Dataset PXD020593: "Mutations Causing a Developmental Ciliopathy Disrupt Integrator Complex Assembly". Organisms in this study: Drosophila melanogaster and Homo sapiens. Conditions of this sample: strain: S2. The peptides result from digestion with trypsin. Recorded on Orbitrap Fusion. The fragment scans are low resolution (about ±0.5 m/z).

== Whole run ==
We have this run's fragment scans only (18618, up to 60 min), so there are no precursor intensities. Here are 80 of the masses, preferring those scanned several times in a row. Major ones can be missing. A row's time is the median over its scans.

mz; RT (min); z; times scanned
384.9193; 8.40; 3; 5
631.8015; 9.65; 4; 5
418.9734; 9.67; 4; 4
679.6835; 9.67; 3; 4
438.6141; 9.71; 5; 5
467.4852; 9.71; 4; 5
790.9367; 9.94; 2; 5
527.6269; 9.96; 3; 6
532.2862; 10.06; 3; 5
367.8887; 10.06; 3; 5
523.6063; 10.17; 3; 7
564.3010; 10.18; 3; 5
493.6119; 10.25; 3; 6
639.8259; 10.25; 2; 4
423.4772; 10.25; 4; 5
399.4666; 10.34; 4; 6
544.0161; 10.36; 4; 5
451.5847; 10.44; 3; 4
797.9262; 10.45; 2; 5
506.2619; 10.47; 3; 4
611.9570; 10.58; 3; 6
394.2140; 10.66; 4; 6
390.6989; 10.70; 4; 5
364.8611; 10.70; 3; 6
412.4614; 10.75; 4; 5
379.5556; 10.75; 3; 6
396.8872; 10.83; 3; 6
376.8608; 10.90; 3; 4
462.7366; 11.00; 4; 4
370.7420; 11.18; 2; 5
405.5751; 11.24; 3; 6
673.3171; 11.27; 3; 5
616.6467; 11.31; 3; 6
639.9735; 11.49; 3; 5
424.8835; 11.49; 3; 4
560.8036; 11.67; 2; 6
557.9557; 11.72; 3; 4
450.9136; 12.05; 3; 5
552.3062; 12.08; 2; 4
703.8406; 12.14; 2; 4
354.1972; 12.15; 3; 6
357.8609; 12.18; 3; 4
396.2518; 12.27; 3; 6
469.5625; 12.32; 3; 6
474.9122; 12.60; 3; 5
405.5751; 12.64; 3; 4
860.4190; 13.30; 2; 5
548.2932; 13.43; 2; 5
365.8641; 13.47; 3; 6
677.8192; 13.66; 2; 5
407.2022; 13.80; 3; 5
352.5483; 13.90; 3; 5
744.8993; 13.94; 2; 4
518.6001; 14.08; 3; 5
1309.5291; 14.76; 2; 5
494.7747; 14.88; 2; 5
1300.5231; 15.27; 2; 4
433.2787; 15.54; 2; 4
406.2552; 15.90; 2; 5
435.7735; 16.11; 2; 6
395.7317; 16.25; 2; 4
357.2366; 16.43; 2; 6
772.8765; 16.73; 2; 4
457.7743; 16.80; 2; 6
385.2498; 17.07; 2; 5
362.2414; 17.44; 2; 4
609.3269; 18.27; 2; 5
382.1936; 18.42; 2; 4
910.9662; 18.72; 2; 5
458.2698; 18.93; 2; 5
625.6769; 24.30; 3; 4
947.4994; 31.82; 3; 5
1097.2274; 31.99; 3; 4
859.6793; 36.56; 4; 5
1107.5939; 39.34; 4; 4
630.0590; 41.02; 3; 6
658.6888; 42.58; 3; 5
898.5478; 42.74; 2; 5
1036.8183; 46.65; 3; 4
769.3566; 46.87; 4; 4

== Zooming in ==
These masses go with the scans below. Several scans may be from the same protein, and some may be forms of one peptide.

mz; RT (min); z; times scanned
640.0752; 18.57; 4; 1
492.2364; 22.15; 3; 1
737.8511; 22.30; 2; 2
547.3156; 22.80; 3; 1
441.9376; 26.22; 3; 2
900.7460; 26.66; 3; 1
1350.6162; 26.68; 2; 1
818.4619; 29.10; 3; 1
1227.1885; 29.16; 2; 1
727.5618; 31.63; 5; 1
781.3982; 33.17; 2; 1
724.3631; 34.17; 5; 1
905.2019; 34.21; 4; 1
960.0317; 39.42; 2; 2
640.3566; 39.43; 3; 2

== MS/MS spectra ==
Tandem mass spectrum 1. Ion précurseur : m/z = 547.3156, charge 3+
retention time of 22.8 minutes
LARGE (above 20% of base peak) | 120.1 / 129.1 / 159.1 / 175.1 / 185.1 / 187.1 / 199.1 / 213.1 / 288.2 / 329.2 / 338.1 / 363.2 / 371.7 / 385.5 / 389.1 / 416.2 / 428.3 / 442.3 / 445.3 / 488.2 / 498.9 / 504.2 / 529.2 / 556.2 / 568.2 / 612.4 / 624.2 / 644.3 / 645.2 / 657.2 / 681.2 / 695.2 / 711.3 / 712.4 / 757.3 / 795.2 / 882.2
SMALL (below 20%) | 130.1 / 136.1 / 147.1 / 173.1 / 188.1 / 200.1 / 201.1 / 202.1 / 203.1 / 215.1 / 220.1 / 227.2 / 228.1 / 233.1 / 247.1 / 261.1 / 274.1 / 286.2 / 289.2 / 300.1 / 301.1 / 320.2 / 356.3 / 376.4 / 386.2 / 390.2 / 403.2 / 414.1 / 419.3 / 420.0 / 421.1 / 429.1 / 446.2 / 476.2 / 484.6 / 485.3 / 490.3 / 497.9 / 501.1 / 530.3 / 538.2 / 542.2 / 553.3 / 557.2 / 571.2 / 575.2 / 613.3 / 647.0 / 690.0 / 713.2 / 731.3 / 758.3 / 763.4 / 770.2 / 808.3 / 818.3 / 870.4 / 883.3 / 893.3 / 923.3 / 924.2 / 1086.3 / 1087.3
Ranked matches: {"C[+57.0215]RKPDLLLDIIQR": 0.99}
Source protein: Integrator complex subunit 1 (IntS1, Q9W1C5)
What each peak is: [(175.1, "y1"), (416.2, "y3"), (529.2, "y4"), (644.3, "y5"), (757.3, "y6"), (870.4, "y7"), (159.1, "b2²⁺"), (542.2, "b4"), (657.2, "b5"), (329.2, "b5²⁺"), (770.2, "b6"), (442.3, "b7²⁺"), (498.9, "b8²⁺"), (556.2, "b9²⁺"), (530.3, "y4 iso1"), (645.2, "y5 iso1"), (758.3, "y6 iso1")]

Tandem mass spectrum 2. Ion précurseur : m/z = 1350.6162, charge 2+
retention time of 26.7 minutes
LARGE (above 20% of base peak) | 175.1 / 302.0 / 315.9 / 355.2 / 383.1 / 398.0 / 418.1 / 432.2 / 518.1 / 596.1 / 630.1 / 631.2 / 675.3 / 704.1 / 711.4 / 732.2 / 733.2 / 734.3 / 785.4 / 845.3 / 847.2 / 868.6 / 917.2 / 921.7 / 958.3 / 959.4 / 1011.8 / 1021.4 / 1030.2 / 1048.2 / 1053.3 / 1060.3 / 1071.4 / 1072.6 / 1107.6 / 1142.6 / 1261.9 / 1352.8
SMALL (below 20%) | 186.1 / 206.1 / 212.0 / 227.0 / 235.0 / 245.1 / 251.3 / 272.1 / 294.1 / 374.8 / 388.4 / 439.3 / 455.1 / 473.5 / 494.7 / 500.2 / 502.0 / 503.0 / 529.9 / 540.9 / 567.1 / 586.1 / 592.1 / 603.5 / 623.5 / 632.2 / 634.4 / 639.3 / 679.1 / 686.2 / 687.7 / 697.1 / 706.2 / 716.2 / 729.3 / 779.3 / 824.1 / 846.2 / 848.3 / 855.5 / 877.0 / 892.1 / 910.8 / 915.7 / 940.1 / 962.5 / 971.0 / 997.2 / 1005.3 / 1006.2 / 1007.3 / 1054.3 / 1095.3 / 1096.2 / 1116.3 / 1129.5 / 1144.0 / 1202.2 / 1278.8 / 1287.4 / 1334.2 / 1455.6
Ranked matches: {"STMFQHIIISQEDYDYVPDENR": 0.99}
Source protein: Integrator complex subunit 1 (IntS1, Q9W1C5)
What each peak is: [(175.1, "y1"), (418.1, "y3"), (630.1, "y5"), (729.3, "y6"), (1007.3, "y8"), (732.2, "b6"), (845.3, "b7"), (958.3, "b8"), (1071.4, "b9"), (302.0, "b3-H2O"), (567.1, "a5"), (631.2, "y5 iso1"), (733.2, "b6 iso1"), (846.2, "b7 iso1"), (959.4, "b8 iso1")]

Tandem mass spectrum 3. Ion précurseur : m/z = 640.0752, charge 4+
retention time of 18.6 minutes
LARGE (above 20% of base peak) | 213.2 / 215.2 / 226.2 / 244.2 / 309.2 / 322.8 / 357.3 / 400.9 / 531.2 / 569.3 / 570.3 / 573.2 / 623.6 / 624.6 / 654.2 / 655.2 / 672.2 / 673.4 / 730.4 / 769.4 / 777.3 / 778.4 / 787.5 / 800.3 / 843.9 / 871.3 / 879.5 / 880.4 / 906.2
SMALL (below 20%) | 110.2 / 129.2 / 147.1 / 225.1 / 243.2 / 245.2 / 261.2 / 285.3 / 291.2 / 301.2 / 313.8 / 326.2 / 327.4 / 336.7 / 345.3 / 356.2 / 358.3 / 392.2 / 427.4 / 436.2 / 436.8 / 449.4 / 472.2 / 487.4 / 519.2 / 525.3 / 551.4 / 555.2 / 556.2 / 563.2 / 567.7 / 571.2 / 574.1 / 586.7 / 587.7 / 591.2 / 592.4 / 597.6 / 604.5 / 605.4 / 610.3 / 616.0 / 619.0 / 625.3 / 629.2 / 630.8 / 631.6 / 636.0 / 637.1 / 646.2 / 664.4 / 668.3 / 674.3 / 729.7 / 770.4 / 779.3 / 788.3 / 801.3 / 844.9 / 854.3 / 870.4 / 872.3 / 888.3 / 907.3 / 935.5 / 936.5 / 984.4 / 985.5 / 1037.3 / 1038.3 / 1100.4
Ranked matches: {"NGHYTVQALDLHSHSQTVPDLPK": 0.99}
Source protein: Integrator complex subunit 1 (IntS1, Q9W1C5)
What each peak is: [(147.1, "y1"), (244.2, "y2"), (357.3, "y3"), (569.3, "y5"), (668.3, "y6"), (769.4, "y7"), (673.4, "y12²⁺"), (843.9, "y15²⁺"), (879.5, "y16²⁺"), (309.2, "b3"), (573.2, "b5"), (672.2, "b6"), (336.7, "b6²⁺"), (800.3, "b7"), (400.9, "b7²⁺"), (871.3, "b8"), (555.2, "b5-H2O"), (654.2, "b6-H2O"), (472.2, "y4 or b4"), (787.5, "y14²⁺ or b14²⁺"), (110.2, "H immonium"), (358.3, "y3 iso1"), (570.3, "y5 iso1"), (574.1, "b5 iso1"), (770.4, "y7 iso1"), (801.3, "b7 iso1"), (872.3, "b8 iso1")]

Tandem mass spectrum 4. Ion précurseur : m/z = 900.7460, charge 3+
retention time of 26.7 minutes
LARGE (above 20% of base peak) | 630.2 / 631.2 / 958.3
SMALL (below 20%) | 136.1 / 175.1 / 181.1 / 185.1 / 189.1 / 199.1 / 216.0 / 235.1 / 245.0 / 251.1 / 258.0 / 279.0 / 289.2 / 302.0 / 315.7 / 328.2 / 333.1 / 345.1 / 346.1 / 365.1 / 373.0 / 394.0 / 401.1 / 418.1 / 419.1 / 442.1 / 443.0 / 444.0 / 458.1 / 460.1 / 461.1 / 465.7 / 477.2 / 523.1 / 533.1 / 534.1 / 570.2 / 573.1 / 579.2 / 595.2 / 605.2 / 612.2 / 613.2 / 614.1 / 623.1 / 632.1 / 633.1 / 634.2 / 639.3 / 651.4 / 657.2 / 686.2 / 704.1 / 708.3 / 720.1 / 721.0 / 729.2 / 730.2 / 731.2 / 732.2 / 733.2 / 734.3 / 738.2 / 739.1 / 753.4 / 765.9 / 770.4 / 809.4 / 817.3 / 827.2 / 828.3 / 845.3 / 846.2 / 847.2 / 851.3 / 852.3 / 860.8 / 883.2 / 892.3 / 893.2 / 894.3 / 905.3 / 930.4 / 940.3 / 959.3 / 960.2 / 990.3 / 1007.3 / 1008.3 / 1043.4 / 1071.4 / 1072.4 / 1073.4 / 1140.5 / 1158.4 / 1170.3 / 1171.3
The same neutral mass as scan 2, in a different charge state and at about the same time. Shared peaks include scan 2's b7, b8, b9, y1, y3, y5, y6 and y8.
Ranked matches: {"STMFQHIIISQEDYDYVPDENR": 0.99}
Source protein: Integrator complex subunit 1 (IntS1, Q9W1C5)
What each peak is: [(175.1, "y1"), (418.1, "y3"), (533.1, "y4"), (630.2, "y5"), (315.7, "y5²⁺"), (729.2, "y6"), (365.1, "y6²⁺"), (892.3, "y7"), (1007.3, "y8"), (1170.3, "y9"), (595.2, "b5"), (732.2, "b6"), (845.3, "b7"), (958.3, "b8"), (1071.4, "b9"), (765.9, "b13²⁺"), (302.0, "b3-H2O"), (827.2, "b7-H2O"), (1140.5, "b10-H2O"), (289.2, "y2 or b5-H2O²⁺"), (419.1, "y3 iso1"), (534.1, "y4 iso1"), (631.2, "y5 iso1"), (730.2, "y6 iso1"), (733.2, "b6 iso1"), (846.2, "b7 iso1"), (893.2, "y7 iso1"), (959.3, "b8 iso1"), (1008.3, "y8 iso1"), (1072.4, "b9 iso1"), (1171.3, "y9 iso1")]

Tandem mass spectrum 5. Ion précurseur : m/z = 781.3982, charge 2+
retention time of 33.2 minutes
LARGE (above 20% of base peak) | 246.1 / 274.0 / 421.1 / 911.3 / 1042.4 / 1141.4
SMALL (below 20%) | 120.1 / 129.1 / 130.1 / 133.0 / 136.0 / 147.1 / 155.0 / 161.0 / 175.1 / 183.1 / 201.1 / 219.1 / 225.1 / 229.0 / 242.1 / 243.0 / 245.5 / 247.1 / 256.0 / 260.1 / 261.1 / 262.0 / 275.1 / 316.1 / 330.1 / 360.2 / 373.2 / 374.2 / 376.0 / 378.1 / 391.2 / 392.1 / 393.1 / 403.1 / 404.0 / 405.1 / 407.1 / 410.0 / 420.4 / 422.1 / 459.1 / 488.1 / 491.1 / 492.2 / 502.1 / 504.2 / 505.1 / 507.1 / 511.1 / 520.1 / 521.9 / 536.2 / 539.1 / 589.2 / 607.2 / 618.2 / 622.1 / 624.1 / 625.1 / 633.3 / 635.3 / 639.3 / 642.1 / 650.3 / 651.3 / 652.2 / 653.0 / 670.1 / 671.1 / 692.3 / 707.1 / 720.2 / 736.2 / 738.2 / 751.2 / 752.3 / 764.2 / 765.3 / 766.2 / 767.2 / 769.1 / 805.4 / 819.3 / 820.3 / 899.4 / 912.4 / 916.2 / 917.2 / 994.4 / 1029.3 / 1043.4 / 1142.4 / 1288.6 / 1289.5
Ranked matches: {"C[+57.0215]LFVMFNNYIIK": 0.99}
Source protein: Integrator complex subunit 1 (IntS1, Q9W1C5)
What each peak is: [(147.1, "y1"), (260.1, "y2"), (373.2, "y3"), (536.2, "y4"), (650.3, "y5"), (764.2, "y6"), (911.3, "y7"), (1042.4, "y8"), (1141.4, "y9"), (1288.6, "y10"), (274.0, "b2"), (421.1, "b3"), (520.1, "b4"), (129.1, "y1-H2O"), (242.1, "y2-H2O"), (256.0, "b2-H2O"), (403.1, "b3-H2O"), (502.1, "b4-H2O"), (133.0, "a1"), (246.1, "a2"), (393.1, "a3"), (492.2, "a4"), (120.1, "F immonium"), (136.0, "Y immonium"), (422.1, "b3 iso1"), (765.3, "y6 iso1"), (1043.4, "y8 iso1"), (1142.4, "y9 iso1"), (1289.5, "y10 iso1")]

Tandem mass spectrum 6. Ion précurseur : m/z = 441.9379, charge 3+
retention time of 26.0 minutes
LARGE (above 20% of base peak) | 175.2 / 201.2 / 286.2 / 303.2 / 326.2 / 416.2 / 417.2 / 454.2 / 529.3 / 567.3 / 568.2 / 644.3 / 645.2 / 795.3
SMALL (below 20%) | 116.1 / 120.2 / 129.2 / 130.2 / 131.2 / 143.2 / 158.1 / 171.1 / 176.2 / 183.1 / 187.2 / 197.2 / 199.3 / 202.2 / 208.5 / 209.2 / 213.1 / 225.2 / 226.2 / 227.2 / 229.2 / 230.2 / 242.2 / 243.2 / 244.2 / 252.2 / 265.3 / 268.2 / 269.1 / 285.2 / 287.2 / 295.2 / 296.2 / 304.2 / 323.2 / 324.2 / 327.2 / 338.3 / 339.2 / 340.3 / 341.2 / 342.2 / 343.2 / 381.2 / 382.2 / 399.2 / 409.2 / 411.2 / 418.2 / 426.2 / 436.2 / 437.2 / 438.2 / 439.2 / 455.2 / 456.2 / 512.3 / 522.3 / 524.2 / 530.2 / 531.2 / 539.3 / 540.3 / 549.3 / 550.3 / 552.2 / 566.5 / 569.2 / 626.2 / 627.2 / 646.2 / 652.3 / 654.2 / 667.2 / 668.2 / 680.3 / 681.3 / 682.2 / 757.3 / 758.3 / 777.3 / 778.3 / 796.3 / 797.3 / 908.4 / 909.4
Relative to scan 1, the neutral mass is about 316.13 Da lighter. Recurring here: that scan's y1, y3, y4, y5 and y6. Moved by the same mass: that scan's b4 to 226.2 (b2 here), b5 to 341.2 (b3 here), b6 to 454.2 (b4 here).
Ranked matches: {"KPDLLLDIIQR": 0.99}
Source protein: Integrator complex subunit 1 (IntS1, Q9W1C5)
What each peak is: [(175.2, "y1"), (303.2, "y2"), (416.2, "y3"), (529.3, "y4"), (644.3, "y5"), (757.3, "y6"), (226.2, "b2"), (341.2, "b3"), (454.2, "b4"), (567.3, "b5"), (680.3, "b6"), (795.3, "b7"), (286.2, "y2-NH3"), (417.2, "y3 iso1"), (455.2, "b4 iso1"), (530.2, "y4 iso1"), (568.2, "b5 iso1"), (645.2, "y5 iso1"), (681.3, "b6 iso1"), (758.3, "y6 iso1"), (796.3, "b7 iso1")]

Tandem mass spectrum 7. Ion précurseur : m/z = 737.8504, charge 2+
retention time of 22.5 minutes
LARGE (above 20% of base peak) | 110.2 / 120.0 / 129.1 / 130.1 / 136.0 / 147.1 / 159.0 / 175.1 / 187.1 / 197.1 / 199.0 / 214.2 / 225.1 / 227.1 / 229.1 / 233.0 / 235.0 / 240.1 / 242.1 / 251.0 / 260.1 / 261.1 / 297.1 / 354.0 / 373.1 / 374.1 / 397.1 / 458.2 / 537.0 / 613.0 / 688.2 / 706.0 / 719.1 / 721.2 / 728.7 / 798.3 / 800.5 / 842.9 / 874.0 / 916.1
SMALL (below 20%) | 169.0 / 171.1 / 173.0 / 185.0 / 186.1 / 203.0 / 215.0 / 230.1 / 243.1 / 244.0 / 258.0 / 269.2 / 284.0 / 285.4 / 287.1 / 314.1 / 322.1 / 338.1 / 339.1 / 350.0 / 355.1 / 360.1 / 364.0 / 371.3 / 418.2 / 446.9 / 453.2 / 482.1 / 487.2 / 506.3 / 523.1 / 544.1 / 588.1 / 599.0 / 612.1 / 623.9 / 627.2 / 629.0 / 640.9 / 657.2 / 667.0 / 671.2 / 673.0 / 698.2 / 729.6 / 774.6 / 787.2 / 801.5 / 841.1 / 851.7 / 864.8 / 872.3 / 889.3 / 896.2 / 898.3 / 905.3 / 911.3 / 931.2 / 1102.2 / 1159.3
Ranked matches: {"HSGDFENEWLLK": 0.99}
Source protein: Integrator complex subunit 1 (IntS1, Q9W1C5)
What each peak is: [(147.1, "y1"), (260.1, "y2"), (373.1, "y3"), (688.2, "y5"), (225.1, "b2"), (397.1, "b4"), (544.1, "b5"), (787.2, "b7"), (916.1, "b8"), (1102.2, "b9"), (129.1, "y1-H2O"), (671.2, "y5-NH3"), (898.3, "b8-H2O"), (728.7, "prec-H2O²⁺"), (120.0, "F immonium"), (159.0, "W immonium")]

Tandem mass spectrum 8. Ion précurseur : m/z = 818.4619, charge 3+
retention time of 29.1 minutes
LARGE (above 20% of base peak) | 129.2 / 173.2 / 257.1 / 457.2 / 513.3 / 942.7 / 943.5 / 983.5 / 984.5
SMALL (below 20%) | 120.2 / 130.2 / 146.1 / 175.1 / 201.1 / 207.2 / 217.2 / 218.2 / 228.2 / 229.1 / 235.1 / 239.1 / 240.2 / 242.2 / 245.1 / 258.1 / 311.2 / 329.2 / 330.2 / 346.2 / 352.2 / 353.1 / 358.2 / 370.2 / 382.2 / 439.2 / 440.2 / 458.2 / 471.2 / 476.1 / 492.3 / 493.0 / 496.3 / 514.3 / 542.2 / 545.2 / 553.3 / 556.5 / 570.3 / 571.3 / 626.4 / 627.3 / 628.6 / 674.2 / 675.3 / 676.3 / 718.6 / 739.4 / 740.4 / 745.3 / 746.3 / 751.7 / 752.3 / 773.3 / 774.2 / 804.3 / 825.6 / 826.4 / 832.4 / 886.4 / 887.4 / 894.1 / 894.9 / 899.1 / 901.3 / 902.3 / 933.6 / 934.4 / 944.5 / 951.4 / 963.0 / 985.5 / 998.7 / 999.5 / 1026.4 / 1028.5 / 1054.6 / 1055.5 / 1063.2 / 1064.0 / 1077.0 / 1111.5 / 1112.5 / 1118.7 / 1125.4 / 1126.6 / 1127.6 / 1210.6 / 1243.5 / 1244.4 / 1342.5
Ranked matches: {"SLQQIPHFYEVKPFIIPQLR": 0.99}
Source protein: Integrator complex subunit 1 (IntS1, Q9W1C5)
What each peak is: [(175.1, "y1"), (513.3, "y4"), (257.1, "y4²⁺"), (626.4, "y5"), (739.4, "y6"), (886.4, "y7"), (983.5, "y8"), (492.3, "y8²⁺"), (825.6, "y13²⁺"), (894.1, "y14²⁺"), (942.7, "y15²⁺"), (999.5, "y16²⁺"), (1063.2, "y17²⁺"), (201.1, "b2"), (329.2, "b3"), (457.2, "b4"), (570.3, "b5"), (951.4, "b8"), (311.2, "b3-H2O"), (439.2, "b4-H2O"), (440.2, "b4-NH3"), (553.3, "b5-NH3"), (173.2, "a2"), (1054.6, "y17-NH3²⁺ or y17-H2O²⁺"), (120.2, "F immonium"), (458.2, "b4 iso1"), (514.3, "y4 iso1"), (571.3, "b5 iso1"), (627.3, "y5 iso1"), (740.4, "y6 iso1"), (887.4, "y7 iso1"), (984.5, "y8 iso1")]

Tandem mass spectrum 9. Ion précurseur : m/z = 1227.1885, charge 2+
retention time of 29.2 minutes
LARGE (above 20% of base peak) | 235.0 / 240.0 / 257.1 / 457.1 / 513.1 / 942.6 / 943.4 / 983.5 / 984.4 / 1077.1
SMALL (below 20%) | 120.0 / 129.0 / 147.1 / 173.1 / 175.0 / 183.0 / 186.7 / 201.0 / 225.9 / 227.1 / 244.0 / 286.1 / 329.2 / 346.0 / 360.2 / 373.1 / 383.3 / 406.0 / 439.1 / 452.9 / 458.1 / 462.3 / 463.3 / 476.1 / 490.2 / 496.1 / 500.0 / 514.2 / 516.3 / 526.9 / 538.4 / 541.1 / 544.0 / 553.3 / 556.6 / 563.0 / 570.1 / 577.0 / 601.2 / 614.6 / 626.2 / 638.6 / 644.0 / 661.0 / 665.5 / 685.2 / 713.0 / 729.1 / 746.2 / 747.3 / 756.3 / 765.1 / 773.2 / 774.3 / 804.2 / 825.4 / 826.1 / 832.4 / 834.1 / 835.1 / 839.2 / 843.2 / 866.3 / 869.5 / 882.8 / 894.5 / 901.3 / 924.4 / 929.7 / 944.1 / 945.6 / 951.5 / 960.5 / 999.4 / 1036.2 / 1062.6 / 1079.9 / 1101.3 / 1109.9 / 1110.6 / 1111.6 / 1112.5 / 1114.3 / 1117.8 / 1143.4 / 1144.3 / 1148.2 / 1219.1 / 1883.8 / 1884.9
Same neutral mass as scan 8, in a different charge state and at about the same time. The peaks in common include scan 8's b5, b8, y1, y4, y5, y8, y13²⁺ and y15²⁺.
Ranked matches: {"SLQQIPHFYEVKPFIIPQLR": 0.99}
Source protein: Integrator complex subunit 1 (IntS1, Q9W1C5)
What each peak is: [(175.0, "y1"), (513.1, "y4"), (626.2, "y5"), (983.5, "y8"), (1111.6, "y9"), (825.4, "y13²⁺"), (1883.8, "y15"), (942.6, "y15²⁺"), (201.0, "b2"), (329.2, "b3"), (457.1, "b4"), (570.1, "b5"), (804.2, "b7"), (951.5, "b8"), (1114.3, "b9"), (496.1, "y4-NH3"), (183.0, "b2-H2O"), (439.1, "b4-H2O"), (553.3, "b5-NH3"), (173.1, "a2"), (120.0, "F immonium"), (514.2, "y4 iso1"), (1884.9, "y15 iso1")]

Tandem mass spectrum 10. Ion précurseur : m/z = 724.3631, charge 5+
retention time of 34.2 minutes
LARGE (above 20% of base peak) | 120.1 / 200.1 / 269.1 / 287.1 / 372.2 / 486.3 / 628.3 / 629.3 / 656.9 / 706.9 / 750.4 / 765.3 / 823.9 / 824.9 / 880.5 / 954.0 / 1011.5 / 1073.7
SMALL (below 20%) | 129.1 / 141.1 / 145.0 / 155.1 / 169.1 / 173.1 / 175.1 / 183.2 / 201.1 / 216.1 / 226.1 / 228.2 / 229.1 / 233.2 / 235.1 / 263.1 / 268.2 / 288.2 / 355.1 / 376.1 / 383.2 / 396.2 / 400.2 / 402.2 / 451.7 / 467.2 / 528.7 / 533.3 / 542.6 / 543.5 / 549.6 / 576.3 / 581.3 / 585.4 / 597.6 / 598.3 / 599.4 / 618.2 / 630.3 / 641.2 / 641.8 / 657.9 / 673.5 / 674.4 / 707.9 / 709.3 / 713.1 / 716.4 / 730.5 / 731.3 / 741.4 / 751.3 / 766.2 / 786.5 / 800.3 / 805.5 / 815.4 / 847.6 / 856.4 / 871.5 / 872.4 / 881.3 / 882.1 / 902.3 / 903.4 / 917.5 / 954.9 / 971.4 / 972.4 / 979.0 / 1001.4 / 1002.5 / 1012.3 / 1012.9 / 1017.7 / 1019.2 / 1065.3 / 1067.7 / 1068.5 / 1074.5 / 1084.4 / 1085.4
Ranked matches: {"ATNIPAVQANKFDIIDFLFSMSEYHHPENIR": 0.99}
Source protein: Integrator complex subunit 1 (IntS1, Q9W1C5)
What each peak is: [(175.1, "y1"), (402.2, "y3"), (628.3, "y5"), (765.3, "y6"), (902.3, "y7"), (451.7, "y7²⁺"), (1065.3, "y8"), (533.3, "y8²⁺"), (641.2, "y10²⁺"), (823.9, "y13²⁺"), (954.0, "y15²⁺"), (1011.5, "y16²⁺"), (1068.5, "y17²⁺"), (1017.7, "y25³⁺"), (1073.7, "y27³⁺"), (173.1, "b2"), (287.1, "b3"), (400.2, "b4"), (856.4, "b16²⁺"), (155.1, "b2-H2O"), (269.1, "b3-H2O"), (372.2, "a4"), (750.4, "y12²⁺ or y18³⁺"), (880.5, "y14²⁺ or y21³⁺"), (120.1, "F immonium"), (629.3, "y5 iso1"), (766.2, "y6 iso1"), (903.4, "y7 iso1")]

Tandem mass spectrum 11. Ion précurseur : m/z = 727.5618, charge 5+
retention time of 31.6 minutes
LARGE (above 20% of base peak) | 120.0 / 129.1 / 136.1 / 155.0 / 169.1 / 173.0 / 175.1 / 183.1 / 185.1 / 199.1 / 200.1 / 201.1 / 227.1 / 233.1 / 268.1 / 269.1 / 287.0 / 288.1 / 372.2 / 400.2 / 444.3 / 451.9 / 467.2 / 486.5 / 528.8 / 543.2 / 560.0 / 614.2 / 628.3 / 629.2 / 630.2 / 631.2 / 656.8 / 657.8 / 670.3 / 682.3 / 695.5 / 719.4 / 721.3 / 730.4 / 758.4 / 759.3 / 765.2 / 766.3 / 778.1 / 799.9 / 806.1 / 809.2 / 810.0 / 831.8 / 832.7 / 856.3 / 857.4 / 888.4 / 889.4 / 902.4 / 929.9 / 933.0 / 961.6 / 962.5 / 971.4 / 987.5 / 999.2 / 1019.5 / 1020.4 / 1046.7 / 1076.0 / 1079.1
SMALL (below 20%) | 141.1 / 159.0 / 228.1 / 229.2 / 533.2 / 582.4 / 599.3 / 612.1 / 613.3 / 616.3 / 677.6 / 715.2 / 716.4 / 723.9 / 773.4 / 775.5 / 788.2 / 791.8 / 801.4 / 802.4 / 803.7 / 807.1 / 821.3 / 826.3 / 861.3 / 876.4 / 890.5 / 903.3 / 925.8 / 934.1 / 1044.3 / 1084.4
Relative to scan 10, this peptide measures about 15.99 Da heavier. Shared peaks include scan 10's b3, b4, b16²⁺, y1, y5, y6, y7 and y7²⁺. Moved by the same mass, divided by the ion's charge: scan 10's y16²⁺ to 1019.5, y17²⁺ to 1076.0, y27³⁺ to 1079.1.
Ranked matches: {"ATNIPAVQANKFDIIDFLFSM[+15.9949]SEYHHPENIR": 0.99}
Source protein: Integrator complex subunit 1 (IntS1, Q9W1C5)
What each peak is: [(175.1, "y1"), (628.3, "y5"), (765.2, "y6"), (902.4, "y7"), (451.9, "y7²⁺"), (758.4, "y12²⁺"), (1019.5, "y16²⁺"), (1076.0, "y17²⁺"), (1079.1, "y27³⁺"), (173.0, "b2"), (287.0, "b3"), (400.2, "b4"), (856.3, "b16²⁺"), (929.9, "b17²⁺"), (155.0, "b2-H2O"), (120.0, "F immonium"), (136.1, "Y immonium"), (629.2, "y5 iso1"), (766.3, "y6 iso1")]

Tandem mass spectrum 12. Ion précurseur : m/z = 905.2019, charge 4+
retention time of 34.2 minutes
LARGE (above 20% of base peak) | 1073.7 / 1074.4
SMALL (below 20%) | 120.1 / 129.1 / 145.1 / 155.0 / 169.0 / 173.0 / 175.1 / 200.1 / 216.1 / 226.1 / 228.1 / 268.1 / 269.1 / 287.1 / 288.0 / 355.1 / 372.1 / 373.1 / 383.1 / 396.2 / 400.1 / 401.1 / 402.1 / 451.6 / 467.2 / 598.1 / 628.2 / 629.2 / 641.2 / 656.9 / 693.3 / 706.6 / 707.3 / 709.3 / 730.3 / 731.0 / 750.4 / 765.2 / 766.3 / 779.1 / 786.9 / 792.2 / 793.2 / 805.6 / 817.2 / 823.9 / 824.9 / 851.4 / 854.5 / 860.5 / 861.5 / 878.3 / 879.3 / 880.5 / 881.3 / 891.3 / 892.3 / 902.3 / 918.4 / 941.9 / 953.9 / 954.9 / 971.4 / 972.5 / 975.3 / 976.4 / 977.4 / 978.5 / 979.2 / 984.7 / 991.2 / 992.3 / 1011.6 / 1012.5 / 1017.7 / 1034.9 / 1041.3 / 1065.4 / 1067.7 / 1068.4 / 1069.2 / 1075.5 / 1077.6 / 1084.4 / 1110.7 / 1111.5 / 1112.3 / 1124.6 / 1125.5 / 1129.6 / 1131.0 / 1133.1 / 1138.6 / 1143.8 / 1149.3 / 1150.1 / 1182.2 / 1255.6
Same neutral mass as scan 10, at another charge and at about the same time. The peaks in common include scan 10's y5, y6, y7²⁺, y10²⁺, y13²⁺, y15²⁺, y17²⁺ and y27³⁺.
Ranked matches: {"ATNIPAVQANKFDIIDFLFSMSEYHHPENIR": 0.99}
Source protein: Integrator complex subunit 1 (IntS1, Q9W1C5)
What each peak is: [(175.1, "y1"), (628.2, "y5"), (765.2, "y6"), (451.6, "y7²⁺"), (641.2, "y10²⁺"), (823.9, "y13²⁺"), (953.9, "y15²⁺"), (1068.4, "y17²⁺"), (1124.6, "y18²⁺"), (1073.7, "y27³⁺"), (173.0, "b2"), (287.1, "b3"), (400.1, "b4"), (155.0, "b2-H2O"), (269.1, "b3-H2O"), (372.1, "a4"), (120.1, "F immonium"), (401.1, "b4 iso1"), (629.2, "y5 iso1"), (766.3, "y6 iso1")]

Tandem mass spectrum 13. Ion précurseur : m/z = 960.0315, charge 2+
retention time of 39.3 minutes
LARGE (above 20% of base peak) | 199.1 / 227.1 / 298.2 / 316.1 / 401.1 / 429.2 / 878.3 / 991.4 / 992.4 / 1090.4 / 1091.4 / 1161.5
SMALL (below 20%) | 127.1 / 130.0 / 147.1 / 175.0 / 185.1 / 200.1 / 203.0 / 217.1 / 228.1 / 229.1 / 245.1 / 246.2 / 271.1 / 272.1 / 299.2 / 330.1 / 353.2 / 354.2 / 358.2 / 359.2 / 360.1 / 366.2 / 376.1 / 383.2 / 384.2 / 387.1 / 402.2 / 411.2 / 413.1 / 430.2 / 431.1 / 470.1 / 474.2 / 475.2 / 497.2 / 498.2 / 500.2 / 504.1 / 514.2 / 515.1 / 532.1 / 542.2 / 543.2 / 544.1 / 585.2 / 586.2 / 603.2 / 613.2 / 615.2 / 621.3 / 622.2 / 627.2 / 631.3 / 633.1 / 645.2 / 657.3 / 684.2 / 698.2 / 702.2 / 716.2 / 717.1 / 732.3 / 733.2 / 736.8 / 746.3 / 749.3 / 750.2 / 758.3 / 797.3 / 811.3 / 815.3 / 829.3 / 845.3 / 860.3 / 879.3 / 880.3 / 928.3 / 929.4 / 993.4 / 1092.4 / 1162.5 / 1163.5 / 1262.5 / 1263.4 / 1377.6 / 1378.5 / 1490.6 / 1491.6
Ranked matches: {"LLAMLDTAVLEQFDLVK": 0.99}
Source protein: Integrator complex subunit 1 (IntS1, Q9W1C5)
What each peak is: [(147.1, "y1"), (246.2, "y2"), (359.2, "y3"), (474.2, "y4"), (621.3, "y5"), (749.3, "y6"), (878.3, "y7"), (991.4, "y8"), (1090.4, "y9"), (1161.5, "y10"), (1262.5, "y11"), (1377.6, "y12"), (227.1, "b2"), (298.2, "b3"), (429.2, "b4"), (542.2, "b5"), (657.3, "b6"), (758.3, "b7"), (829.3, "b8"), (928.3, "b9"), (130.0, "y1-NH3"), (603.2, "y5-H2O"), (732.3, "y6-NH3"), (860.3, "y7-H2O"), (411.2, "b4-H2O"), (199.1, "a2"), (401.1, "a4"), (514.2, "a5"), (430.2, "b4 iso1"), (475.2, "y4 iso1"), (622.2, "y5 iso1"), (733.2, "y6-NH3 iso1"), (750.2, "y6 iso1"), (879.3, "y7 iso1"), (929.4, "b9 iso1"), (992.4, "y8 iso1"), (1091.4, "y9 iso1"), (1162.5, "y10 iso1"), (1263.4, "y11 iso1"), (1378.5, "y12 iso1")]

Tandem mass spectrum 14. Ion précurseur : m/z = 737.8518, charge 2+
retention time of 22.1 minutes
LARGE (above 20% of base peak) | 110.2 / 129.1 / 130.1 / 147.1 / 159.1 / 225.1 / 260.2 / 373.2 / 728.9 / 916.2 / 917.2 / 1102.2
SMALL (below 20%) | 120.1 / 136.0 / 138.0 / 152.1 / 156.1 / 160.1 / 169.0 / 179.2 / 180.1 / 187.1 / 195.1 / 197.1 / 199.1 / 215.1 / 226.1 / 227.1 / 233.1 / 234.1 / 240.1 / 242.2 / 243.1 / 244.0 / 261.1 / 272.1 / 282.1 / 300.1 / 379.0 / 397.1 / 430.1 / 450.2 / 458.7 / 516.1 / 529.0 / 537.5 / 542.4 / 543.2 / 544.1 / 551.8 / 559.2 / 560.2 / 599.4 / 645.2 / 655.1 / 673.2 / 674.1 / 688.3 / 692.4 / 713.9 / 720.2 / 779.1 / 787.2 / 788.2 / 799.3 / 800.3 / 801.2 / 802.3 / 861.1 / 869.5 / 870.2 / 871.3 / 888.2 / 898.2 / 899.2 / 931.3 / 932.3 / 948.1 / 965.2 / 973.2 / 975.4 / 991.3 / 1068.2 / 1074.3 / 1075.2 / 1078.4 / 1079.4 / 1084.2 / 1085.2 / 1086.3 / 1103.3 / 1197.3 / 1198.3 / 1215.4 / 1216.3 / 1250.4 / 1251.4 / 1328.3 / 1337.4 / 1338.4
The same precursor as scan 7 and at about the same time. Recurring here: that scan's b5, b7, b8, b9, y1, y2, y3 and y5.
Ranked matches: {"HSGDFENEWLLK": 0.99}
Source protein: Integrator complex subunit 1 (IntS1, Q9W1C5)
What each peak is: [(147.1, "y1"), (260.2, "y2"), (373.2, "y3"), (559.2, "y4"), (688.3, "y5"), (802.3, "y6"), (931.3, "y7"), (1078.4, "y8"), (1250.4, "y10"), (1337.4, "y11"), (225.1, "b2"), (282.1, "b3"), (397.1, "b4"), (544.1, "b5"), (673.2, "b6"), (787.2, "b7"), (916.2, "b8"), (458.7, "b8²⁺"), (1102.2, "b9"), (551.8, "b9²⁺"), (1215.4, "b10"), (1328.3, "b11"), (129.1, "y1-H2O"), (242.2, "y2-H2O"), (379.0, "b4-H2O"), (655.1, "b6-H2O"), (898.2, "b8-H2O"), (1084.2, "b9-H2O"), (1197.3, "b10-H2O"), (197.1, "a2"), (516.1, "a5"), (645.2, "a6"), (1074.3, "a9"), (728.9, "prec-H2O²⁺"), (120.1, "F immonium"), (159.1, "W immonium"), (560.2, "y4 iso1"), (674.1, "b6 iso1"), (788.2, "b7 iso1"), (917.2, "b8 iso1"), (932.3, "y7 iso1"), (1079.4, "y8 iso1"), (1103.3, "b9 iso1"), (1216.3, "b10 iso1"), (1251.4, "y10 iso1"), (1338.4, "y11 iso1")]

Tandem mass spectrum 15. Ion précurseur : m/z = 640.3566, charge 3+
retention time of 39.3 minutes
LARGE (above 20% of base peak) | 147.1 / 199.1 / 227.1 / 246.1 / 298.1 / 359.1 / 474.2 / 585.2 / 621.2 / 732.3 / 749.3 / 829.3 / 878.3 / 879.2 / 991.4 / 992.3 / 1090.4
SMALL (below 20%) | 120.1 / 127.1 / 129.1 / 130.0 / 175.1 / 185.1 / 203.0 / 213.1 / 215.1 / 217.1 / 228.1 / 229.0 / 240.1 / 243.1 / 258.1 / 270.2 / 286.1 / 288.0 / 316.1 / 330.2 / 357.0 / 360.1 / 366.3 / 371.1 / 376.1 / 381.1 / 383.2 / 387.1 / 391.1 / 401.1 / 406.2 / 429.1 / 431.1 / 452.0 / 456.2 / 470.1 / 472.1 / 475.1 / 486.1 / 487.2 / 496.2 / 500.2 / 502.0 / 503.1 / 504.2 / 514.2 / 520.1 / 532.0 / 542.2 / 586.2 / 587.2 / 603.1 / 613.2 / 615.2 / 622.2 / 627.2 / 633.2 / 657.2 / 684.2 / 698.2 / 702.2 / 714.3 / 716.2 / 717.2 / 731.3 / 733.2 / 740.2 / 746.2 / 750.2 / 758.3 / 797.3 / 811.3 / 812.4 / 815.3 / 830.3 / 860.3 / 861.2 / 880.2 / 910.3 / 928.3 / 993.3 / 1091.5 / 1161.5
Same neutral mass as scan 13, at another charge and at about the same time. The peaks in common include that scan's y3, y4, y5, y6, y7, y8, y9 and y10.
Ranked matches: {"LLAMLDTAVLEQFDLVK": 0.99}
Source protein: Integrator complex subunit 1 (IntS1, Q9W1C5)
What each peak is: [(147.1, "y1"), (246.1, "y2"), (359.1, "y3"), (474.2, "y4"), (621.2, "y5"), (749.3, "y6"), (878.3, "y7"), (991.4, "y8"), (496.2, "y8²⁺"), (1090.4, "y9"), (1161.5, "y10"), (746.2, "y13²⁺"), (227.1, "b2"), (298.1, "b3"), (429.1, "b4"), (542.2, "b5"), (657.2, "b6"), (758.3, "b7"), (829.3, "b8"), (928.3, "b9"), (731.3, "y6-H2O"), (732.3, "y6-NH3"), (860.3, "y7-H2O"), (740.2, "b7-H2O"), (199.1, "a2"), (270.2, "a3"), (811.3, "y14²⁺ or b8-H2O"), (120.1, "F immonium"), (475.1, "y4 iso1"), (622.2, "y5 iso1"), (733.2, "y6-NH3 iso1"), (750.2, "y6 iso1"), (830.3, "b8 iso1"), (861.2, "y7-H2O iso1"), (879.2, "y7 iso1"), (992.3, "y8 iso1"), (1091.5, "y9 iso1")]

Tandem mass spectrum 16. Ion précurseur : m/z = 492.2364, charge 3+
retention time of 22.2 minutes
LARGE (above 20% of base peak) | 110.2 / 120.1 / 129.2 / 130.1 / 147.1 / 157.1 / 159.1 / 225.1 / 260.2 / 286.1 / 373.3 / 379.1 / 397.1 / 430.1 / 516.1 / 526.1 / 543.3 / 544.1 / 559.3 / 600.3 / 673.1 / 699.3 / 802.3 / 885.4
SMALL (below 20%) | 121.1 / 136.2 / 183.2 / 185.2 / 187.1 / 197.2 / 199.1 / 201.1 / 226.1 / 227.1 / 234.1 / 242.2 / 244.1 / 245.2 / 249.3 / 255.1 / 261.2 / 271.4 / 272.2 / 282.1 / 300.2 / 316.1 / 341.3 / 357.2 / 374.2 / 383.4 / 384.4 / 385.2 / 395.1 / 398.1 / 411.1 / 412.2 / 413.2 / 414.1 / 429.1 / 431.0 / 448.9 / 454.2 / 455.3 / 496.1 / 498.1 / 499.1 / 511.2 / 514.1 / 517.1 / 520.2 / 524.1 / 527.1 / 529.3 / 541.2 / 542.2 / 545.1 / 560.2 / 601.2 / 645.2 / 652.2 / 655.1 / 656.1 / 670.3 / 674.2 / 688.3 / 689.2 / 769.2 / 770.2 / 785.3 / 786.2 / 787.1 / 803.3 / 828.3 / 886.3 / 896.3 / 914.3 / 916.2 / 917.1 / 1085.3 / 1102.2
Same neutral mass as scan 7, in a different charge state and at about the same time. Recurring here: that scan's b4, b5, b7, b8, y1, y2, y3 and y5.
Ranked matches: {"HSGDFENEWLLK": 0.99}
Source protein: Integrator complex subunit 1 (IntS1, Q9W1C5)
What each peak is: [(147.1, "y1"), (260.2, "y2"), (373.3, "y3"), (187.1, "y3²⁺"), (559.3, "y4"), (688.3, "y5"), (802.3, "y6"), (225.1, "b2"), (282.1, "b3"), (397.1, "b4"), (199.1, "b4²⁺"), (544.1, "b5"), (673.1, "b6"), (787.1, "b7"), (916.2, "b8"), (129.2, "y1-H2O"), (242.2, "y2-H2O"), (670.3, "y5-H2O"), (379.1, "b4-H2O"), (526.1, "b5-H2O"), (769.2, "b7-H2O"), (385.2, "b7-H2O²⁺"), (120.1, "F immonium"), (159.1, "W immonium"), (374.2, "y3 iso1"), (398.1, "b4 iso1"), (527.1, "b5-H2O iso1"), (545.1, "b5 iso1"), (560.2, "y4 iso1"), (674.2, "b6 iso1"), (689.2, "y5 iso1"), (803.3, "y6 iso1"), (917.1, "b8 iso1")]

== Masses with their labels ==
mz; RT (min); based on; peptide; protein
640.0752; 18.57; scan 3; NGHYTVQALDLHSHSQTVPDLPK; IntS1
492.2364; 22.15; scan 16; HSGDFENEWLLK; IntS1
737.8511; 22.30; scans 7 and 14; HSGDFENEWLLK; IntS1
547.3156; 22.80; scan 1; C[+57.0215]RKPDLLLDIIQR; IntS1
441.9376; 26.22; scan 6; KPDLLLDIIQR; IntS1
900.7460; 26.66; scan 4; STMFQHIIISQEDYDYVPDENR; IntS1
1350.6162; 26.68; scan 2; STMFQHIIISQEDYDYVPDENR; IntS1
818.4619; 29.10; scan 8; SLQQIPHFYEVKPFIIPQLR; IntS1
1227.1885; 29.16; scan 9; SLQQIPHFYEVKPFIIPQLR; IntS1
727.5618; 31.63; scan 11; ATNIPAVQANKFDIIDFLFSM[+15.9949]SEYHHPENIR; IntS1
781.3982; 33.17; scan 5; C[+57.0215]LFVMFNNYIIK; IntS1
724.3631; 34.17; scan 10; ATNIPAVQANKFDIIDFLFSMSEYHHPENIR; IntS1
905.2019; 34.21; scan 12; ATNIPAVQANKFDIIDFLFSMSEYHHPENIR; IntS1
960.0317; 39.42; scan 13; LLAMLDTAVLEQFDLVK; IntS1
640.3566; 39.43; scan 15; LLAMLDTAVLEQFDLVK; IntS1

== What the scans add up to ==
- Scans 1, 2, 3, 4, 5, 6, 7, 8, 9, 10, 11, 12, 13, 14, 15 and 16: 9 peptides of Integrator complex subunit 1 (IntS1, Q9W1C5). These scans cover residues 668-698, 839-851, 951-982, 1028-1049, 1055-1066, 1193-1209 and 1232-1254 of its 2053 residues.